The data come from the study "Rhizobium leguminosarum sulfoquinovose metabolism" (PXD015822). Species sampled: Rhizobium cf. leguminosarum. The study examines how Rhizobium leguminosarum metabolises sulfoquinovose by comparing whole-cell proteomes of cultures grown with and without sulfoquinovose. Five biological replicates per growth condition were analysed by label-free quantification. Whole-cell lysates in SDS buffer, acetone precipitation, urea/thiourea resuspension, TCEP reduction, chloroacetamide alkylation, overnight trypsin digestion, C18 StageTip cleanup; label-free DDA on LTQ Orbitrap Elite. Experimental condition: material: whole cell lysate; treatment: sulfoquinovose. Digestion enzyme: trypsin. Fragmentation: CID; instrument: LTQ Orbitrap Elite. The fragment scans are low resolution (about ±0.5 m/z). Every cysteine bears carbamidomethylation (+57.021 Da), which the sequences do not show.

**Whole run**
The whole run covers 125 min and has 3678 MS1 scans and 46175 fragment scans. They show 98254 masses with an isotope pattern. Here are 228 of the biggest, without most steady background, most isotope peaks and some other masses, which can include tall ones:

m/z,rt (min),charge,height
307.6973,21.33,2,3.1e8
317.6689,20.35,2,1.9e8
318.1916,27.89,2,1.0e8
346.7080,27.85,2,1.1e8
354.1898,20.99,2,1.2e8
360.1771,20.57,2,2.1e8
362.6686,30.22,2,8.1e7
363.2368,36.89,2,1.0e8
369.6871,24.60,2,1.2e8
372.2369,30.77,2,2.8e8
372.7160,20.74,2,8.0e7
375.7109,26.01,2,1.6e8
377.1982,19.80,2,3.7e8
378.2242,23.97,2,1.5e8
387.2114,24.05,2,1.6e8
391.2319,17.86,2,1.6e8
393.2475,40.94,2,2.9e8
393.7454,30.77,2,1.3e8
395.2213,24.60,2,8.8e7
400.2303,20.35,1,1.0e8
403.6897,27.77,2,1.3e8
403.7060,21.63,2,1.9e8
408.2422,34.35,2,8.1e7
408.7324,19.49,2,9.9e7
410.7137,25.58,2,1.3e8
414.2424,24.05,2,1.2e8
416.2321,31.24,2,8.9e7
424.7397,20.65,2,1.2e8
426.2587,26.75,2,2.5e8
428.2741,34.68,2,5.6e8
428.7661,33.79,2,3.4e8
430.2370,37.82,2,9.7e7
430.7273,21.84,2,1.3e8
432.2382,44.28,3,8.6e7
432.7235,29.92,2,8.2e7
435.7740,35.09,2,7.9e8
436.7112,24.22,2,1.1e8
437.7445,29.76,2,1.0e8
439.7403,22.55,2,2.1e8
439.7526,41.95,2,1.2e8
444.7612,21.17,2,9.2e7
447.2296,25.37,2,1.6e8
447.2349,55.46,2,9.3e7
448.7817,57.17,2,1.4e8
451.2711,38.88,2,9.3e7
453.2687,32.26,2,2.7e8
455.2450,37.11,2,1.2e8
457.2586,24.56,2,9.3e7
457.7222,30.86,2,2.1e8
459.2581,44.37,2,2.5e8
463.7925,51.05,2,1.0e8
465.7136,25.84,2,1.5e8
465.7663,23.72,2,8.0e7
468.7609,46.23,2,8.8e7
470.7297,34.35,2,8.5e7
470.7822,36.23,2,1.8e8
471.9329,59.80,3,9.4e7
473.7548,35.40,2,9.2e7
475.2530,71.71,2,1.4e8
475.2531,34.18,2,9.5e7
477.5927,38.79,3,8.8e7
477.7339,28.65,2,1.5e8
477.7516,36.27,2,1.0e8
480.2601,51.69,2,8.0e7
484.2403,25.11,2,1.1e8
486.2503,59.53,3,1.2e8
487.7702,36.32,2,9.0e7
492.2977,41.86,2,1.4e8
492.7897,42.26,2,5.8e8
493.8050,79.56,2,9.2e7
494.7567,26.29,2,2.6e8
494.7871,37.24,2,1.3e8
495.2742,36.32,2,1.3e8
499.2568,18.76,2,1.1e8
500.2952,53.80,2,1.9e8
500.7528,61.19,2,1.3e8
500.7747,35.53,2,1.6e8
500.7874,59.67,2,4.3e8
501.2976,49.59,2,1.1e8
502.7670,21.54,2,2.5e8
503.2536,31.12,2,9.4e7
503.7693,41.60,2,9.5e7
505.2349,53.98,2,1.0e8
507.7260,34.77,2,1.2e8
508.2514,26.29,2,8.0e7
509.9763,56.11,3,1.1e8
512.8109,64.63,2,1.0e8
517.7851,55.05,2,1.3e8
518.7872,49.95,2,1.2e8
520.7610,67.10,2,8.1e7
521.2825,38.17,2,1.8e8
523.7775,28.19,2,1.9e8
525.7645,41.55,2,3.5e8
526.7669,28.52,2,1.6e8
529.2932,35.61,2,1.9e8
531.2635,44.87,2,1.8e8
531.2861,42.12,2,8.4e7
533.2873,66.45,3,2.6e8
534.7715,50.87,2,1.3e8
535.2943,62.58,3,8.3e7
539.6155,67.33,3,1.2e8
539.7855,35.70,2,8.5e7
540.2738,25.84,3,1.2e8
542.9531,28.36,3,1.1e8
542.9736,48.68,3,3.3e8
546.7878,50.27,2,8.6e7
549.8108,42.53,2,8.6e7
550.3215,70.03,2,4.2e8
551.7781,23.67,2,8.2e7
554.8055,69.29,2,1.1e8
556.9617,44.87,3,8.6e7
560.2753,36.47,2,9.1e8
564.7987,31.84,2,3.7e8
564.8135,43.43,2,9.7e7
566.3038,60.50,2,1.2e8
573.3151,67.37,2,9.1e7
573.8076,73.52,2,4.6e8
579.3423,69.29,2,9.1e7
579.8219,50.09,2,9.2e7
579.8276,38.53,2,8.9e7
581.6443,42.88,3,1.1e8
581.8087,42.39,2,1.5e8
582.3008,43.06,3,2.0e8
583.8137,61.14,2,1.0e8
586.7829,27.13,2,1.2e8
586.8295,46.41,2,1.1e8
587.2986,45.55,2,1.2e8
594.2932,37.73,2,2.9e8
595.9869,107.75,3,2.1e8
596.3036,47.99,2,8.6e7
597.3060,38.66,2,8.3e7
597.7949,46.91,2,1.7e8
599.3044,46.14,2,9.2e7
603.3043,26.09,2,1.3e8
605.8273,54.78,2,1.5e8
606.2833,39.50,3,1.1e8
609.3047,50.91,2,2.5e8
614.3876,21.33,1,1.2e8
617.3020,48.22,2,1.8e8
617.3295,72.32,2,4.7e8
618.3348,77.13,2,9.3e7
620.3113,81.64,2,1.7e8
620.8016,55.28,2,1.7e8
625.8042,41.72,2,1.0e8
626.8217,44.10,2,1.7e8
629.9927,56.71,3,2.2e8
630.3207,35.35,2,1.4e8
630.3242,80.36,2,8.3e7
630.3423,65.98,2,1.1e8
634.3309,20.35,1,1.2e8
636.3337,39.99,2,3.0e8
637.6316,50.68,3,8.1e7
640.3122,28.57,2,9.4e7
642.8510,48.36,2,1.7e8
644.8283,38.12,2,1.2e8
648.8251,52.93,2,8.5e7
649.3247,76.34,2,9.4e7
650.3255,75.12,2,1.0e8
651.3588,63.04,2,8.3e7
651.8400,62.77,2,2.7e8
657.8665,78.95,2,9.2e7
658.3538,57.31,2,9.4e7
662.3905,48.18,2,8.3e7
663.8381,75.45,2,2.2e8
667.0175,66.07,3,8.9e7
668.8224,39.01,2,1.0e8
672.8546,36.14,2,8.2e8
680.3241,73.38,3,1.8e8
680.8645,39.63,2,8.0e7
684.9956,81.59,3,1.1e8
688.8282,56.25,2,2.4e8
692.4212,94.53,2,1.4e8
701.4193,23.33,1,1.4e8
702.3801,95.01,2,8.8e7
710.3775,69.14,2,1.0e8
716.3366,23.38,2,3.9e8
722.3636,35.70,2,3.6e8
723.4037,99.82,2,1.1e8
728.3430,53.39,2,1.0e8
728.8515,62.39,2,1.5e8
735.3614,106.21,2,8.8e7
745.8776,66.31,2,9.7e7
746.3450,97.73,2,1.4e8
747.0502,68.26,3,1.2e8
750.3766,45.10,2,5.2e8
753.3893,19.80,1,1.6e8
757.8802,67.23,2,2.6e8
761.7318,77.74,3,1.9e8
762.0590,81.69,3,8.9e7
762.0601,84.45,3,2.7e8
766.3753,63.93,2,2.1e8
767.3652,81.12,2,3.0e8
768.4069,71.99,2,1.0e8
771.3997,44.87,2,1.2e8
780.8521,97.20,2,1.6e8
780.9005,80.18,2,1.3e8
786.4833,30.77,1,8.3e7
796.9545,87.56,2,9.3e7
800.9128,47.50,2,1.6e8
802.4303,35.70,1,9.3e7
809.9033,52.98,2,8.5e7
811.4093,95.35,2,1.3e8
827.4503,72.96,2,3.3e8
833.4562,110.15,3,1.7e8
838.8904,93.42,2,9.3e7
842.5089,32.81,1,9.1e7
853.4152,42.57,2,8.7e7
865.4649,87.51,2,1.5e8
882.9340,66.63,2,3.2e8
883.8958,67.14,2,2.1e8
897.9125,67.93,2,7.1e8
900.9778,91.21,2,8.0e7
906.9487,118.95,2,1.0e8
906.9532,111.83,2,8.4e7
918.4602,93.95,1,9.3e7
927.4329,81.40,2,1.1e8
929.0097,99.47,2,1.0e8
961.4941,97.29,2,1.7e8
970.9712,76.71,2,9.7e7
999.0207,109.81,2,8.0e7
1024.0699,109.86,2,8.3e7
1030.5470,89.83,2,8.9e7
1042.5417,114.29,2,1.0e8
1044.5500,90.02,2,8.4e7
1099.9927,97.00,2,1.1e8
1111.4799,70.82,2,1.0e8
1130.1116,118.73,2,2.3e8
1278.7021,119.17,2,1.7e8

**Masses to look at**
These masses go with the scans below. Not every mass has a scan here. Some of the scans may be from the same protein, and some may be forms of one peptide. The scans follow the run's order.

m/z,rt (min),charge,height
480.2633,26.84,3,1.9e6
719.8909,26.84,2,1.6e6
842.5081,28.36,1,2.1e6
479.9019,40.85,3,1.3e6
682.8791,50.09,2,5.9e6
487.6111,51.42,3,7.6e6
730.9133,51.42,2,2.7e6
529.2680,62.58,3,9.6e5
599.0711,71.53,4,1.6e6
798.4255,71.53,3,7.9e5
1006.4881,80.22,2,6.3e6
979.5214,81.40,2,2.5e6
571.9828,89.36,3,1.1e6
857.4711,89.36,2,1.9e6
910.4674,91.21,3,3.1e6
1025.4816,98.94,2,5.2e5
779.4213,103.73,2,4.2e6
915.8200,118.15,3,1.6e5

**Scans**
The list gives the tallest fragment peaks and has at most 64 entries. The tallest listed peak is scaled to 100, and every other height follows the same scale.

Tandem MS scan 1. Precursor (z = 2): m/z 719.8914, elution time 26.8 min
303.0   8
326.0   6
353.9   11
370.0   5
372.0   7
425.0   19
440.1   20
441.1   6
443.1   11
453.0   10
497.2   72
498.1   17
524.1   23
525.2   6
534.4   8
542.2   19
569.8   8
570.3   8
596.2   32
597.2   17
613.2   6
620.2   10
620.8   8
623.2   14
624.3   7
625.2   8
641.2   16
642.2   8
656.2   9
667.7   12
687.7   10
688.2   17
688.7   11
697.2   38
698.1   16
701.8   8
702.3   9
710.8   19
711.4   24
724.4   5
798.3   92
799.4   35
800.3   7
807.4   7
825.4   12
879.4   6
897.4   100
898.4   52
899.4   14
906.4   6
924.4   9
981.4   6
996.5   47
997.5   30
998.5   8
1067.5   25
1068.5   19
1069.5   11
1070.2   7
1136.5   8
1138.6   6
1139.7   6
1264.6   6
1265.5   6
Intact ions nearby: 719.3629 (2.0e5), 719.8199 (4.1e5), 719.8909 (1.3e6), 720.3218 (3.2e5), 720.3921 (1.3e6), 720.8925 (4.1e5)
Matched peaks:
303.0,y2
440.1,y3
497.2,y4
596.2,y5
697.2,y6
798.3,y7
897.4,y8
996.5,y9
1067.5,y10
534.4,y10++
1138.6,y11
569.8,y11++
620.2,y12++
372.0,b5
443.1,b6
542.2,b7
641.2,b8
1136.5,b13
1264.6,b14
879.4,y8-H2O
425.0,b6-H2O
524.1,b7-H2O
623.2,b8-H2O
724.4,b9-H2O
825.4,b10-H2O
924.4,b11-H2O
981.4,b12-H2O
613.2,a8
710.8,precursor-H2O++
441.1,y3 iso1
498.1,y4 iso1
525.2,b7-H2O iso1
624.3,b8-H2O iso1
642.2,b8 iso1
698.1,y6 iso1
799.4,y7 iso1
898.4,y8 iso1
997.5,y9 iso1
1068.5,y10 iso1
1265.5,b14 iso1
Match: AGATAAVVTTVGHQR
Estimated confidence: 0.99
Other candidates: none in contention

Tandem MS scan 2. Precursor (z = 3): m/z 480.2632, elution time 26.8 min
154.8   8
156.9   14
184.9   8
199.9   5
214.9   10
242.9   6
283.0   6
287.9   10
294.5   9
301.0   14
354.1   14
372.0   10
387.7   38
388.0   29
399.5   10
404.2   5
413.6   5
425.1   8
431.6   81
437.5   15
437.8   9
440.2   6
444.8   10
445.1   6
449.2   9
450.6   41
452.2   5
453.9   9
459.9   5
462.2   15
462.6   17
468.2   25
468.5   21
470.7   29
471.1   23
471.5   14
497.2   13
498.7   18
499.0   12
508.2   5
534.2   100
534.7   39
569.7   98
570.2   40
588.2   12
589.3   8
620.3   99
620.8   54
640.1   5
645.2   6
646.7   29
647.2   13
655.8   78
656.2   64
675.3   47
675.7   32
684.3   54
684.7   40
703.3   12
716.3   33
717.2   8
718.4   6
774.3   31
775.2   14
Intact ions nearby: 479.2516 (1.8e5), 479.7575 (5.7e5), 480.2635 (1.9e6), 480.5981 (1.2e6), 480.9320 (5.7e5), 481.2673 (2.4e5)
The same neutral mass as scan 1, in a different charge state and at about the same time. Shared peaks include scan 1's y3, y4, y10++, y11++ and y12++.
Matched peaks:
440.2,y3
497.2,y4
449.2,y8++
498.7,y9++
534.2,y10++
569.7,y11++
620.3,y12++
655.8,y13++
437.8,y13+++
684.3,y14++
199.9,b3
301.0,b4
354.1,b5-H2O
372.0,b9++ or b5
Match: AGATAAVVTTVGHQR
Estimated confidence: 0.99
Other candidates: none in contention

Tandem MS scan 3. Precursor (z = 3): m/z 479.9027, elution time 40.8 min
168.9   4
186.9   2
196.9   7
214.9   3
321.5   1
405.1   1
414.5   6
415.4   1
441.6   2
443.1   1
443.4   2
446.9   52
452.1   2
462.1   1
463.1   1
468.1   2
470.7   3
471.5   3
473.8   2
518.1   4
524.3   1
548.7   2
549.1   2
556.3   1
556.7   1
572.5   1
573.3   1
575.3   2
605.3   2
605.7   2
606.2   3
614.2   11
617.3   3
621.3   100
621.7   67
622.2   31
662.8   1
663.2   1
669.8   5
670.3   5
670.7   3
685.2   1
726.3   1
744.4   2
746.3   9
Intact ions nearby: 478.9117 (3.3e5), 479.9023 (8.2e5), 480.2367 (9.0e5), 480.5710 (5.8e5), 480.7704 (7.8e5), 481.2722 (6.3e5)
Matched peaks:
621.3,y11++
669.8,y12++
446.9,y12+++
Match: VPPFDAAHEAPMR
Estimated confidence: 0.95
Other candidates: none in contention

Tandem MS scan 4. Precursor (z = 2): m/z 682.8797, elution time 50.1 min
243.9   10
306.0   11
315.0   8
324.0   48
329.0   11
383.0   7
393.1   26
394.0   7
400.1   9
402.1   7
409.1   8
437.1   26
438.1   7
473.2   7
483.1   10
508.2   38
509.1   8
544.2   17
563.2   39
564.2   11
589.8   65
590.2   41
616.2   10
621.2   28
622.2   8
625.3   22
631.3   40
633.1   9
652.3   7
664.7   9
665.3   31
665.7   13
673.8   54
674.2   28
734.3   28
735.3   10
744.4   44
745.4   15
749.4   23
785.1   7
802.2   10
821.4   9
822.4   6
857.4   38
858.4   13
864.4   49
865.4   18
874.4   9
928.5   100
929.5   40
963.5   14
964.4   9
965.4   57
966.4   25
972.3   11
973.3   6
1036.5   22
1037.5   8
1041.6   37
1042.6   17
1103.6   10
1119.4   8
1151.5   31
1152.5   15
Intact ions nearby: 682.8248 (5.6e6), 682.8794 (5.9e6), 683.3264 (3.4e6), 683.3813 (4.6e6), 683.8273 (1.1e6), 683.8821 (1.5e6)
Matched peaks:
402.1,y4
473.2,y5
544.2,y6
631.3,y7
744.4,y8
857.4,y9
928.5,y10
1041.6,y11
589.8,y12++
625.3,y13++
324.0,b3
437.1,b4
508.2,b5
621.2,b6
734.3,b7
821.4,b8
963.5,b10
306.0,b3-H2O
874.4,b9-H2O
1103.6,b12-H2O
409.1,a4
673.8,precursor-H2O++
438.1,b4 iso1
509.1,b5 iso1
622.2,b6 iso1
735.3,b7 iso1
745.4,y8 iso1
858.4,y9 iso1
929.5,y10 iso1
964.4,b10 iso1
1042.6,y11 iso1
Match: DAHIALLSAAGTPK
Estimated confidence: 0.55
Other candidates: DAHIALLSAASAPK, probability 0.35
Different peptides fit this precursor.

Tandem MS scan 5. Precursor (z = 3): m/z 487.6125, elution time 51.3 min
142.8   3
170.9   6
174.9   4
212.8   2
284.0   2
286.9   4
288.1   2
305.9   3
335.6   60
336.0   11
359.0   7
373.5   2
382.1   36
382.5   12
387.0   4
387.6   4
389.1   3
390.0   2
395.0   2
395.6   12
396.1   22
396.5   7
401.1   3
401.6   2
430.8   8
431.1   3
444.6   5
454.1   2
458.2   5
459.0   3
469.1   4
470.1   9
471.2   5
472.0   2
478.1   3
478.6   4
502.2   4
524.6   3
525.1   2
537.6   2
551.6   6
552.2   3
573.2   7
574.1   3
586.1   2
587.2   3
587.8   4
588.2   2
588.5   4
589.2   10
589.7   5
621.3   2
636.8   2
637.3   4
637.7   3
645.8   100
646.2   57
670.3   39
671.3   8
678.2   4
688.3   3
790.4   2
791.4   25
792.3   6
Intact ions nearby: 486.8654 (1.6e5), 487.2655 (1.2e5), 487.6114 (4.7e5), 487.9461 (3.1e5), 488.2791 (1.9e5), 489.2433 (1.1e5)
Matched peaks:
174.9,y1
458.2,y4
573.2,y5
670.3,y6
335.6,y6++
524.6,y9++
589.2,y10++
645.8,y11++
430.8,y11+++
170.9,b2
678.2,b6
791.4,b7
396.1,b7++
444.6,b8++
502.2,b9++
587.2,b11++
574.1,y5 iso1
671.3,y6 iso1
792.3,b7 iso1
Match: AVLEHQLPDVAIR
Estimated confidence: 0.99
Other candidates: none in contention

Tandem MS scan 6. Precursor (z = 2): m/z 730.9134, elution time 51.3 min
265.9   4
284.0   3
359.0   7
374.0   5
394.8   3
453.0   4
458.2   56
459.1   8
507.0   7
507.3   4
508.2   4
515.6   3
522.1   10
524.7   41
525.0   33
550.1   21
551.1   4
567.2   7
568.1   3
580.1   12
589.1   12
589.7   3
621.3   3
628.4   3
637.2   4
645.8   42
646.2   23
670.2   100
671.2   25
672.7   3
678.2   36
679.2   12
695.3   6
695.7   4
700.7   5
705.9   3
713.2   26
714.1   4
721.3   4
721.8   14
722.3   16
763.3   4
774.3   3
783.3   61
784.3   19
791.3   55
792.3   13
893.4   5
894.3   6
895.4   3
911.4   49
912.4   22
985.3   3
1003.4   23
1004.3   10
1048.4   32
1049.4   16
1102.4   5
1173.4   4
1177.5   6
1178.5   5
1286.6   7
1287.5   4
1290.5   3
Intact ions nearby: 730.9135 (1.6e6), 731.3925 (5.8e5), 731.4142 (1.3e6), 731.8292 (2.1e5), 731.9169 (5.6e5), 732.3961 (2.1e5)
The same neutral mass as scan 5, in a different charge state and at about the same time. Recurring here: that scan's b6, b7, y4, y6, y9++, y10++ and y11++.
Matched peaks:
359.0,y3
458.2,y4
670.2,y6
783.3,y7
911.4,y8
1048.4,y9
524.7,y9++
1177.5,y10
589.1,y10++
1290.5,y11
645.8,y11++
695.3,y12++
284.0,b3
550.1,b5
678.2,b6
791.3,b7
1003.4,b9
1102.4,b10
1173.4,b11
1286.6,b12
893.4,y8-H2O
894.3,y8-NH3
580.1,y10-H2O++
774.3,b7-NH3
985.3,b9-H2O
522.1,a5
763.3,a7
721.8,precursor-H2O++
459.1,y4 iso1
551.1,b5 iso1
671.2,y6 iso1
679.2,b6 iso1
784.3,y7 iso1
792.3,b7 iso1
895.4,y8-NH3 iso1
912.4,y8 iso1
1004.3,b9 iso1
1049.4,y9 iso1
1178.5,y10 iso1
1287.5,b12 iso1
Match: AVLEHQLPDVAIR
Estimated confidence: 0.99
Other candidates: none in contention

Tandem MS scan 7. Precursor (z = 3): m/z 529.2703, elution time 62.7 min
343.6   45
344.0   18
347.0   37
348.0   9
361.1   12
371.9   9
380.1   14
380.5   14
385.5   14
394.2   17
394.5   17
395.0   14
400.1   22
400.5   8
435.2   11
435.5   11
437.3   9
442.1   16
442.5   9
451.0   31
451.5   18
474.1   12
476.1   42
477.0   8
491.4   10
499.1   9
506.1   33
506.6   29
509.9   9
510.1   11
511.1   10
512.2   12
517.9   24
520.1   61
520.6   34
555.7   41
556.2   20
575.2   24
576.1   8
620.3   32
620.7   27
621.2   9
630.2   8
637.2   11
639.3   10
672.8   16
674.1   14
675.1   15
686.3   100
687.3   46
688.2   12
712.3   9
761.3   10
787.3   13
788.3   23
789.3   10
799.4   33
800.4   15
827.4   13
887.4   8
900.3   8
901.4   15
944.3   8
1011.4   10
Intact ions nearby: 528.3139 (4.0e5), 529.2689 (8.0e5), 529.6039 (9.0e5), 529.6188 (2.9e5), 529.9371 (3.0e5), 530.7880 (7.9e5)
Matched peaks:
347.0,y3
476.1,y4
575.2,y5
761.3,y7
712.3,b7
1011.4,b10
506.1,b10++
555.7,b11++
620.3,b12++
361.1,b4-H2O
477.0,y4 iso1
576.1,y5 iso1
Match: GAHIYAVIDAVEGDR
Estimated confidence: 0.35
Other candidates: none in contention

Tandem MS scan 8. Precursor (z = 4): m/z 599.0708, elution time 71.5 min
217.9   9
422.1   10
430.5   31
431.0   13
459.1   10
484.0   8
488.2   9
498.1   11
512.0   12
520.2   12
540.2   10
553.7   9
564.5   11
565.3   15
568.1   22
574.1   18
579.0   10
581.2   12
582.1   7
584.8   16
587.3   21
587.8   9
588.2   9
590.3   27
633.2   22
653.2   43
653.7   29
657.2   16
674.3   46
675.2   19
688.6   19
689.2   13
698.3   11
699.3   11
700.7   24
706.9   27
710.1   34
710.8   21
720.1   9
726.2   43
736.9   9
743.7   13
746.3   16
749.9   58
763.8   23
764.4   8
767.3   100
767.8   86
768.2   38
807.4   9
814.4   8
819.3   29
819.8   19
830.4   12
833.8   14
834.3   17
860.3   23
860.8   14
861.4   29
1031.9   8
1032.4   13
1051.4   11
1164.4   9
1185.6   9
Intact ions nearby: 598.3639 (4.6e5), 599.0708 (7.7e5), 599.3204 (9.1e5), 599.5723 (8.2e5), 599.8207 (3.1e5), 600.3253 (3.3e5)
Matched peaks:
217.9,y2
459.1,y4
587.3,y5
674.3,y6
860.3,y7
488.2,y8++
587.8,y15+++
706.9,y18+++
633.2,b5
484.0,b8++
540.2,b9++
653.2,b11++
710.1,b12++
767.3,b13++
574.1,b14+++
1032.4,b17++
726.2,b18+++
749.9,b19+++
675.2,y6 iso1
Match: FKPYPVHPLPEIDWSQQIAK
Estimated confidence: 0.99
Other candidates: none in contention

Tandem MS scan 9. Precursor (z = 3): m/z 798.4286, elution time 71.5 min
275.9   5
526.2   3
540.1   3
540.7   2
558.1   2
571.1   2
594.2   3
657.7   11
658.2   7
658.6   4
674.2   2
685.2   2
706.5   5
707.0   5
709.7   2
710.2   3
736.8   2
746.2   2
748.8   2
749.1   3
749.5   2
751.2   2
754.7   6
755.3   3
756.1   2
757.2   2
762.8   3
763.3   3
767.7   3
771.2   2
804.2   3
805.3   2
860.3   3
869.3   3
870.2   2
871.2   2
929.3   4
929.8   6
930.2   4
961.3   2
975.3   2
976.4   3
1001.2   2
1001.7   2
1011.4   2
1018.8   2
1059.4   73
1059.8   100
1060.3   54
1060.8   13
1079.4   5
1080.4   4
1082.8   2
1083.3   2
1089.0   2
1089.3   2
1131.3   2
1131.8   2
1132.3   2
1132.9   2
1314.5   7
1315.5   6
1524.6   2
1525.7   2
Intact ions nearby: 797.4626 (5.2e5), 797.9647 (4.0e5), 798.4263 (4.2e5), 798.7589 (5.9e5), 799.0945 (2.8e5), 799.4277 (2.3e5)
Matched peaks:
674.2,y6
1314.5,y11
657.7,y11++
1524.6,y13
762.8,y13++
929.3,y16++
1059.8,y18++
275.9,b2
869.3,b7
540.1,b9++
870.2,b7 iso1
1315.5,y11 iso1
1525.7,y13 iso1
Match: FKPYPVHPLPEIDWSQQIAK
Estimated confidence: 0.90
Other candidates: none in contention

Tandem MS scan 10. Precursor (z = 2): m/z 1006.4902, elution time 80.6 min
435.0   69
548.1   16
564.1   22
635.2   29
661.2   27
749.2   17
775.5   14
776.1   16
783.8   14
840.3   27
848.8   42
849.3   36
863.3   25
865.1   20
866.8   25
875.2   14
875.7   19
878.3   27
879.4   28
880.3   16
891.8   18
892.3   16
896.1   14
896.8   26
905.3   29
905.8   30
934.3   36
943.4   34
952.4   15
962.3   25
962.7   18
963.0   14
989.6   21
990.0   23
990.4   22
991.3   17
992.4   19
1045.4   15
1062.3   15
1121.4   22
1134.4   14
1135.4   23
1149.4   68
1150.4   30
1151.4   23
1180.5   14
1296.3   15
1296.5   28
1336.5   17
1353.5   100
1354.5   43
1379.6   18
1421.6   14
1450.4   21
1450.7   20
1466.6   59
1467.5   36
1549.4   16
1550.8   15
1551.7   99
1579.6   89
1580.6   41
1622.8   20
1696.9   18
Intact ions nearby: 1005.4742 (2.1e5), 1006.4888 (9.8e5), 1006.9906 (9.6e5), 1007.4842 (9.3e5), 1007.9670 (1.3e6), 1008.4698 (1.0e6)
Matched peaks:
934.3,y8
1062.3,y10
1149.4,y11
1551.7,y15
963.0,y20++
1296.5,b15
1045.4,y10-NH3
564.1,a7
863.3,b10 or y7
1150.4,y11 iso1
Match: SSDGGGMITGSAGAFLVLESR
Estimated confidence: 0.30
Other candidates: none in contention

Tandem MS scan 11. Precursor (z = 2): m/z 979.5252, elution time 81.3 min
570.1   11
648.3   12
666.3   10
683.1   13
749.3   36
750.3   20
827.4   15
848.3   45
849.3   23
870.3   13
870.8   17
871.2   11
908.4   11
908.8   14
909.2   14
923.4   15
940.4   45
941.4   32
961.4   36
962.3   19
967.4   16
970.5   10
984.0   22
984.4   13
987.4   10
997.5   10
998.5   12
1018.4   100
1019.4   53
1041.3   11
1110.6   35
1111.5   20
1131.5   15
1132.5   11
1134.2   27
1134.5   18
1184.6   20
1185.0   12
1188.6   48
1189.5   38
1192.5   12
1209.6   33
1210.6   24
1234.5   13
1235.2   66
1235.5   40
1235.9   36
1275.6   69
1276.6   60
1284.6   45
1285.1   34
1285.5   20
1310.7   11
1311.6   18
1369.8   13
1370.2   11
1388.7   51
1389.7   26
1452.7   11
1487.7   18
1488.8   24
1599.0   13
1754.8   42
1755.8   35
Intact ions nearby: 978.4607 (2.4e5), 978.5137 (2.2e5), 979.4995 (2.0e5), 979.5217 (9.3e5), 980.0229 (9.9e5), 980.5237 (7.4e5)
Matched peaks:
648.3,y6
749.3,y7
848.3,y8
961.4,y9
1018.4,y10
1131.5,y11
1188.6,y12
1275.6,y13
1388.7,y14
1487.7,y15
908.4,y18++
570.1,b6
827.4,b9
940.4,b10
997.5,b11
1110.6,b12
1209.6,b13
1310.7,b14
1754.8,b18
666.3,b7-NH3
923.4,b10-NH3
1192.5,b13-NH3
1452.7,b15-H2O
970.5,precursor-H2O++
750.3,y7 iso1
849.3,y8 iso1
941.4,b10 iso1
962.3,y9 iso1
1019.4,y10 iso1
1111.5,b12 iso1
1132.5,y11 iso1
1189.5,y12 iso1
1210.6,b13 iso1
1276.6,y13 iso1
1389.7,y14 iso1
1755.8,b18 iso1
Match: AANDVVISGIGIVTCQGVGK
Estimated confidence: 0.65
Other candidates: AANDVVISGIGLVTCQGVGK, probability 0.30
These differ only by I and L, which have the same mass.

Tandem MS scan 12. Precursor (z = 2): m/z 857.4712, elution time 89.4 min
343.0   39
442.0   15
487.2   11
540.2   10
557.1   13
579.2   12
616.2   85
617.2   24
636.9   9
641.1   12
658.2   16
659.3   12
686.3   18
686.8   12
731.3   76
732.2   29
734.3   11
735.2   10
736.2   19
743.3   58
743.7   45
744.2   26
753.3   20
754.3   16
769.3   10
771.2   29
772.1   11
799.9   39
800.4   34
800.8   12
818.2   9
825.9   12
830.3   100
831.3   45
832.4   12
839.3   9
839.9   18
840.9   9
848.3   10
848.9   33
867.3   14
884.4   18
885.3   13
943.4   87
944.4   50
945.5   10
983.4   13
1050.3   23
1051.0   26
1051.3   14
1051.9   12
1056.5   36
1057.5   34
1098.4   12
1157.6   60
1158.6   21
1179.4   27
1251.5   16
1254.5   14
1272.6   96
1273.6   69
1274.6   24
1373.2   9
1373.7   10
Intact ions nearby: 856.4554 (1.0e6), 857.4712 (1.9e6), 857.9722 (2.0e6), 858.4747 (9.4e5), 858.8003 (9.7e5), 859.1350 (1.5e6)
Matched peaks:
487.2,y4
616.2,y5
731.3,y6
830.3,y7
943.4,y8
1056.5,y9
1157.6,y10
579.2,y10++
1272.6,y11
636.9,y11++
686.3,y12++
743.3,y13++
799.9,y14++
343.0,b3
442.0,b4
557.1,b5
658.2,b6
771.2,b7
884.4,b8
983.4,b9
1098.4,b10
540.2,b5-NH3
641.1,b6-NH3
753.3,b7-H2O
867.3,b8-NH3
848.3,precursor-H2O++
617.2,y5 iso1
732.2,y6 iso1
772.1,b7 iso1
831.3,y7 iso1
885.3,b8 iso1
944.4,y8 iso1
1158.6,y10 iso1
1273.6,y11 iso1
Match: DINVDTLIVDEALKR
Estimated confidence: 0.99
Other candidates: none in contention

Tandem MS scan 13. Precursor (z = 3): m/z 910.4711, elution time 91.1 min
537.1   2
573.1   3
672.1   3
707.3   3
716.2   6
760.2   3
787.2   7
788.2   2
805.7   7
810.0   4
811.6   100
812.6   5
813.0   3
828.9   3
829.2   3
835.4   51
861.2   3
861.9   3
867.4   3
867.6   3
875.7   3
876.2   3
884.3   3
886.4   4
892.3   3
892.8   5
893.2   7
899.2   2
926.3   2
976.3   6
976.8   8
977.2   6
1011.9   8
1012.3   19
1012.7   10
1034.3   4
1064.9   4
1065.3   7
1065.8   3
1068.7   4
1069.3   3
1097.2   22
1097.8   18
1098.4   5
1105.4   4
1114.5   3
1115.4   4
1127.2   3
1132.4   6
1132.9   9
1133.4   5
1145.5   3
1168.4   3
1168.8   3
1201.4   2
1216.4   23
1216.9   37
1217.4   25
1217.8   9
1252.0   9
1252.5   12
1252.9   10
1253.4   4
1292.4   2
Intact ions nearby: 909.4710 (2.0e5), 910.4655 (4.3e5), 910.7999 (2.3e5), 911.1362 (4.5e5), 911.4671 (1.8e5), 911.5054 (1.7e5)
Matched peaks:
1115.4,y11
1012.3,y20++
1068.7,y21++
1097.2,y22++
1132.9,y23++
1216.9,y25++
811.6,y25+++
1252.5,y26++
835.4,y26+++
Match: LLAPAAGLATESTAIFSGSTGMHDLAAR
Estimated confidence: 0.90
Other candidates: none in contention

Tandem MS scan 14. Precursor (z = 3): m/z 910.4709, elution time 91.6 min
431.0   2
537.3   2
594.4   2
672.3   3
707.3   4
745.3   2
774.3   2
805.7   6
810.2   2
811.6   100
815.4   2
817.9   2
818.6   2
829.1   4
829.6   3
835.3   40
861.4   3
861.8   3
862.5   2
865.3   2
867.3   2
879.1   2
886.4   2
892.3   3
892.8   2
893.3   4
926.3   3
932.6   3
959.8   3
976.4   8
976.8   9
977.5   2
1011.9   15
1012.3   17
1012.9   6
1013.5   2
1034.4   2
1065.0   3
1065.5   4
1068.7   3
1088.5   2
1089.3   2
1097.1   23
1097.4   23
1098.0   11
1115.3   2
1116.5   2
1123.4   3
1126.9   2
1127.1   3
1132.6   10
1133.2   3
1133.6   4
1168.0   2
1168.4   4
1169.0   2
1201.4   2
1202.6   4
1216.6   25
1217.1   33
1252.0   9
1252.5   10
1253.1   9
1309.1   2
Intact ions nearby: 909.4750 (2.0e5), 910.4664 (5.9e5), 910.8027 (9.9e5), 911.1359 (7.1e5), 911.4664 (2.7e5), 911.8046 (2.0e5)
Same precursor as scan 13. Recurring here: scan 13's y20++, y21++, y22++, y23++, y25++, y25+++, y26++ and y26+++.
Matched peaks:
1202.6,y12
976.8,y19++
1012.3,y20++
1068.7,y21++
1097.1,y22++
1132.6,y23++
1216.6,y25++
811.6,y25+++
1252.5,y26++
835.3,y26+++
537.3,b6
594.4,b7
707.3,b8
Match: LLAPAAGLATESTAIFSGSTGMHDLAAR
Estimated confidence: 0.99
Other candidates: none in contention

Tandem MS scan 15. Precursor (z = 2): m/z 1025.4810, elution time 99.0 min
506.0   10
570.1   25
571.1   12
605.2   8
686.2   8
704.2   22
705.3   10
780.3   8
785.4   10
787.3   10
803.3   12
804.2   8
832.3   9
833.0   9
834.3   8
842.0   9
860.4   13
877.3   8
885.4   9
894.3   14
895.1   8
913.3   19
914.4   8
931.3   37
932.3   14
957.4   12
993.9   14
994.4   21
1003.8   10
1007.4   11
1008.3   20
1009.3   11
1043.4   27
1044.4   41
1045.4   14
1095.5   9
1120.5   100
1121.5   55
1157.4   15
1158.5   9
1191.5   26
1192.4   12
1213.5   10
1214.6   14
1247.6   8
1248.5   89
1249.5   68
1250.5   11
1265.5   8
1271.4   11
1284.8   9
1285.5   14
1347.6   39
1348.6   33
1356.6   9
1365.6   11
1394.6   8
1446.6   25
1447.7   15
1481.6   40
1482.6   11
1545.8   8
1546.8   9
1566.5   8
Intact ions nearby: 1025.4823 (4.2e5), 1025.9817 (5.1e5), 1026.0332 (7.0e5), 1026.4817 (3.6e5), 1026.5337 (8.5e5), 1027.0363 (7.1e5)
Matched peaks:
885.4,y7
1043.4,y9
1213.5,y11
1284.8,y12
894.3,b9
1007.4,b10
1247.6,b13-NH3
895.1,b9 iso1
Match: TFMGEEAAGISAVETAFYR
Estimated confidence: 0.90
Other candidates: none in contention

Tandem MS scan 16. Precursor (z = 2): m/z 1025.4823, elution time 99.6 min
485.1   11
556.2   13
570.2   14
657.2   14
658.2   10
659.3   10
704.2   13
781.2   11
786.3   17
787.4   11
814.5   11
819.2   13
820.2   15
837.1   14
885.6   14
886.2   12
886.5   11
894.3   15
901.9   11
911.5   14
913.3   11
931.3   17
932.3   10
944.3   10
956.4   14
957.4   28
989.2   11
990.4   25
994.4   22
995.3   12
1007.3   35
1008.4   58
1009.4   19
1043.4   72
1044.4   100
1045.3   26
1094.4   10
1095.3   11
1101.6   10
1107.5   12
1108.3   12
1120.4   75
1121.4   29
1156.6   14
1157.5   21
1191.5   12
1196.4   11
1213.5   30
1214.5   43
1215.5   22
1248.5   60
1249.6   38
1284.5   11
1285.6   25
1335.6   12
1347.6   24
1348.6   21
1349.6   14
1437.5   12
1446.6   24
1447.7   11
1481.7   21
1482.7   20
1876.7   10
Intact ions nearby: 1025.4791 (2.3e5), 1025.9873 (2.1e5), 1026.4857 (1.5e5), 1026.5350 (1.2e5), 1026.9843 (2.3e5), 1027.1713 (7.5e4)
Same precursor as scan 15. Recurring here: scan 15's b9, b10, y7, y9, y11 and y12.
Matched peaks:
485.1,y3
556.2,y4
657.2,y5
786.3,y6
885.6,y7
956.4,y8
1043.4,y9
1156.6,y10
1213.5,y11
1284.5,y12
837.1,b8
894.3,b9
1007.3,b10
1094.4,b11
819.2,b8-H2O
989.2,b10-H2O
787.4,y6 iso1
Match: TFMGEEAAGISAVETAFYR
Estimated confidence: 0.99
Other candidates: none in contention

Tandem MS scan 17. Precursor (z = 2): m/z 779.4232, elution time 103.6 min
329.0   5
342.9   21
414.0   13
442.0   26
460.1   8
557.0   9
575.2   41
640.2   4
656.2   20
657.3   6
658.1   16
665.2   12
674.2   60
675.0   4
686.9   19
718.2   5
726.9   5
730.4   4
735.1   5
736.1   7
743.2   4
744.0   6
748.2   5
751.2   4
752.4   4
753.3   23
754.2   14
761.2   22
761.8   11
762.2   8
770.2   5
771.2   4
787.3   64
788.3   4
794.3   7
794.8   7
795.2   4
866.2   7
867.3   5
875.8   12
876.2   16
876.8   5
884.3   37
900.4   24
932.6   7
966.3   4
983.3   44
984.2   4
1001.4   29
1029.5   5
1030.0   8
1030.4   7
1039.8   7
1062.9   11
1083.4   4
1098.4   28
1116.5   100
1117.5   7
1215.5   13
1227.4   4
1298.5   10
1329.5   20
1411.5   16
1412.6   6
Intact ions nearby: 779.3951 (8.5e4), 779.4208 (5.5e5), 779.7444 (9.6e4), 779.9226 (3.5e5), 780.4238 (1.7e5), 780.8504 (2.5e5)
Compared with scan 12, the neutral mass is about 156.10 Da lighter. The peaks in common include that scan's b3, b4, b5, b6, b8, b9 and b10. Moved by the same mass: that scan's y5 to 460.1 (y4 here), y6 to 575.2 (y5 here), y7 to 674.2 (y6 here), y8 to 787.3 (y7 here), y9 to 900.4 (y8 here).
Matched peaks:
460.1,y4
575.2,y5
674.2,y6
787.3,y7
900.4,y8
1001.4,y9
1116.5,y10
1215.5,y11
1329.5,y12
665.2,y12++
342.9,b3
442.0,b4
557.0,b5
658.1,b6
884.3,b8
983.3,b9
1098.4,b10
1227.4,b11
1298.5,b12
1411.5,b13
640.2,b6-H2O
753.3,b7-H2O
866.2,b8-H2O
966.3,b9-NH3
414.0,a4
743.2,a7
656.2,y6-H2O or y12-H2O++
675.0,y6 iso1
788.3,y7 iso1
984.2,b9 iso1
1117.5,y10 iso1
1412.6,b13 iso1
Match: DINVDTLIVDEALK
Estimated confidence: 0.99
Other candidates: none in contention

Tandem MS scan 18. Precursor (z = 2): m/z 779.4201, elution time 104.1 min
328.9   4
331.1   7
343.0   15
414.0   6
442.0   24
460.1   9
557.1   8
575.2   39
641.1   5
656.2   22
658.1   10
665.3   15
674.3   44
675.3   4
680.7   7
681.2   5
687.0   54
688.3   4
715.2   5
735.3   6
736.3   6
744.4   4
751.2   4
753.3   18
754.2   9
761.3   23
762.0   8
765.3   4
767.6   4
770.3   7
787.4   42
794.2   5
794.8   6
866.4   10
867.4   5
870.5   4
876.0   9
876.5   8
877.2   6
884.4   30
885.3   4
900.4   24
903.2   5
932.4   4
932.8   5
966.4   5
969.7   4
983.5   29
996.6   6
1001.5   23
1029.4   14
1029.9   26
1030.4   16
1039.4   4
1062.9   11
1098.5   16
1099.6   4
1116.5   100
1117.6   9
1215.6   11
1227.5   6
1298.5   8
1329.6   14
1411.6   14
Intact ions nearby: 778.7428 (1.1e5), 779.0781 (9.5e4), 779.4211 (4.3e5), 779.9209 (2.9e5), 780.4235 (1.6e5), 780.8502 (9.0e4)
The same precursor as scan 17. Recurring here: that scan's y6, y7, y8, y9, y10, y11, y12 and y12++.
Matched peaks:
331.1,y3
460.1,y4
575.2,y5
674.3,y6
787.4,y7
900.4,y8
1001.5,y9
1116.5,y10
1215.6,y11
1329.6,y12
665.3,y12++
343.0,b3
557.1,b5
658.1,b6
884.4,b8
983.5,b9
1098.5,b10
1227.5,b11
1298.5,b12
1411.6,b13
641.1,b6-NH3
753.3,b7-H2O
866.4,b8-H2O
966.4,b9-NH3
656.2,y6-H2O or y12-H2O++
675.3,y6 iso1
754.2,b7-H2O iso1
885.3,b8 iso1
1099.6,b10 iso1
1117.6,y10 iso1
Match: DINVDTLIVDEALK
Estimated confidence: 0.99
Other candidates: none in contention

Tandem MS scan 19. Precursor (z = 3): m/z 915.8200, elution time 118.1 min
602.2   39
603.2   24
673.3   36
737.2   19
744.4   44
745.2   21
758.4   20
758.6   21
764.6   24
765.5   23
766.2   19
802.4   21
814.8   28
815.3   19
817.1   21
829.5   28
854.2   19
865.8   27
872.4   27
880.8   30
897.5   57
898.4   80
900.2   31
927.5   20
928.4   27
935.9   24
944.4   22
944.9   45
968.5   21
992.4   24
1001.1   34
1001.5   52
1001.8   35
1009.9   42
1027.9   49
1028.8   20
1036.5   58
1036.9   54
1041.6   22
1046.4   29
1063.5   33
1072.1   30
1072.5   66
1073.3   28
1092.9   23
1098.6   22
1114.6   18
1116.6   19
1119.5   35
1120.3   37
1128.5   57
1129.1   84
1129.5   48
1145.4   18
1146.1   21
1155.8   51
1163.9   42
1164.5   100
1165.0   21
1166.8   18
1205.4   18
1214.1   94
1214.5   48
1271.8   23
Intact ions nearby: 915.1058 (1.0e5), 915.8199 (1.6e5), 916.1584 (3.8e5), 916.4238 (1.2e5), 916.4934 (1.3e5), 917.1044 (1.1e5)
Matched peaks:
602.2,y6
673.3,y7
744.4,y8
928.4,y10
1041.6,y11
1098.6,y12
927.5,b10
944.9,b19++
1001.5,b20++
1036.9,b21++
1072.5,b22++
1129.1,b23++
1271.8,b26++
1164.5,y23++ or b24++
1214.1,y24++ or b25++
Match: GFGGVTGHTIETQ(+0.98)FTLGLALAALAVDGK
Estimated confidence: 0.80
Other candidates: none in contention

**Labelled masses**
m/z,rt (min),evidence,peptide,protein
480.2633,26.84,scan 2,AGATAAVVTTVGHQR,3-oxoacyl-ACP synthase (A0A179BAI2)
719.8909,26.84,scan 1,AGATAAVVTTVGHQR,3-oxoacyl-ACP synthase (A0A179BAI2)
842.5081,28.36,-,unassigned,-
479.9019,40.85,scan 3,VPPFDAAHEAPMR,3-oxoacyl-ACP synthase (A0A179BAI2)
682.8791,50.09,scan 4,DAHIALLSAAGTPK (uncertain),-
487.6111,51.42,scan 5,AVLEHQLPDVAIR,3-oxoacyl-ACP synthase (A0A179BAI2) (or a close relative)
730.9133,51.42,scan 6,AVLEHQLPDVAIR,3-oxoacyl-ACP synthase (A0A179BAI2) (or a close relative)
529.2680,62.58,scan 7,GAHIYAVIDAVEGDR (only a guess),"3-oxoacyl-ACP synthase (A0A179BAI2), if the peptide is right"
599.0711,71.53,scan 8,FKPYPVHPLPEIDWSQQIAK,3-oxoacyl-ACP synthase (A0A179BAI2)
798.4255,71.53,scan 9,FKPYPVHPLPEIDWSQQIAK,3-oxoacyl-ACP synthase (A0A179BAI2)
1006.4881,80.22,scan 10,SSDGGGMITGSAGAFLVLESR (only a guess),"3-oxoacyl-ACP synthase (A0A179BAI2), if the peptide is right"
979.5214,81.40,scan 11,AANDVVISGIGIVTCQGVGK (I or L uncertain),3-oxoacyl-ACP synthase (A0A179BAI2)
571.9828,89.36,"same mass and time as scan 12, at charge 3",DINVDTLIVDEALKR,3-oxoacyl-ACP synthase (A0A179BAI2)
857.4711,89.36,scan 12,DINVDTLIVDEALKR,3-oxoacyl-ACP synthase (A0A179BAI2)
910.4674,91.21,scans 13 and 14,LLAPAAGLATESTAIFSGSTGMHDLAAR,a variant or close relative of 3-oxoacyl-ACP synthase (A0A179BAI2)
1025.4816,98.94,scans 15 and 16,TFMGEEAAGISAVETAFYR,3-oxoacyl-ACP synthase (A0A179BAI2)
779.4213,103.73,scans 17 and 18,DINVDTLIVDEALK,3-oxoacyl-ACP synthase (A0A179BAI2)
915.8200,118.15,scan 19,GFGGVTGHTIETQ(+0.98)FTLGLALAALAVDGK (uncertain),"3-oxoacyl-ACP synthase (A0A179BAI2), if the peptide is right"

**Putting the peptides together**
- Scans 1, 2, 3, 5, 6, 8, 9, 11, 12, 13, 14, 15, 16, 17 and 18: 9 peptides of 3-oxoacyl-ACP synthase (A4U53_08160, A0A179BAI2, Rhizobium leguminosarum) or of its close relatives. Scans 7, 10 and 19 may belong here too.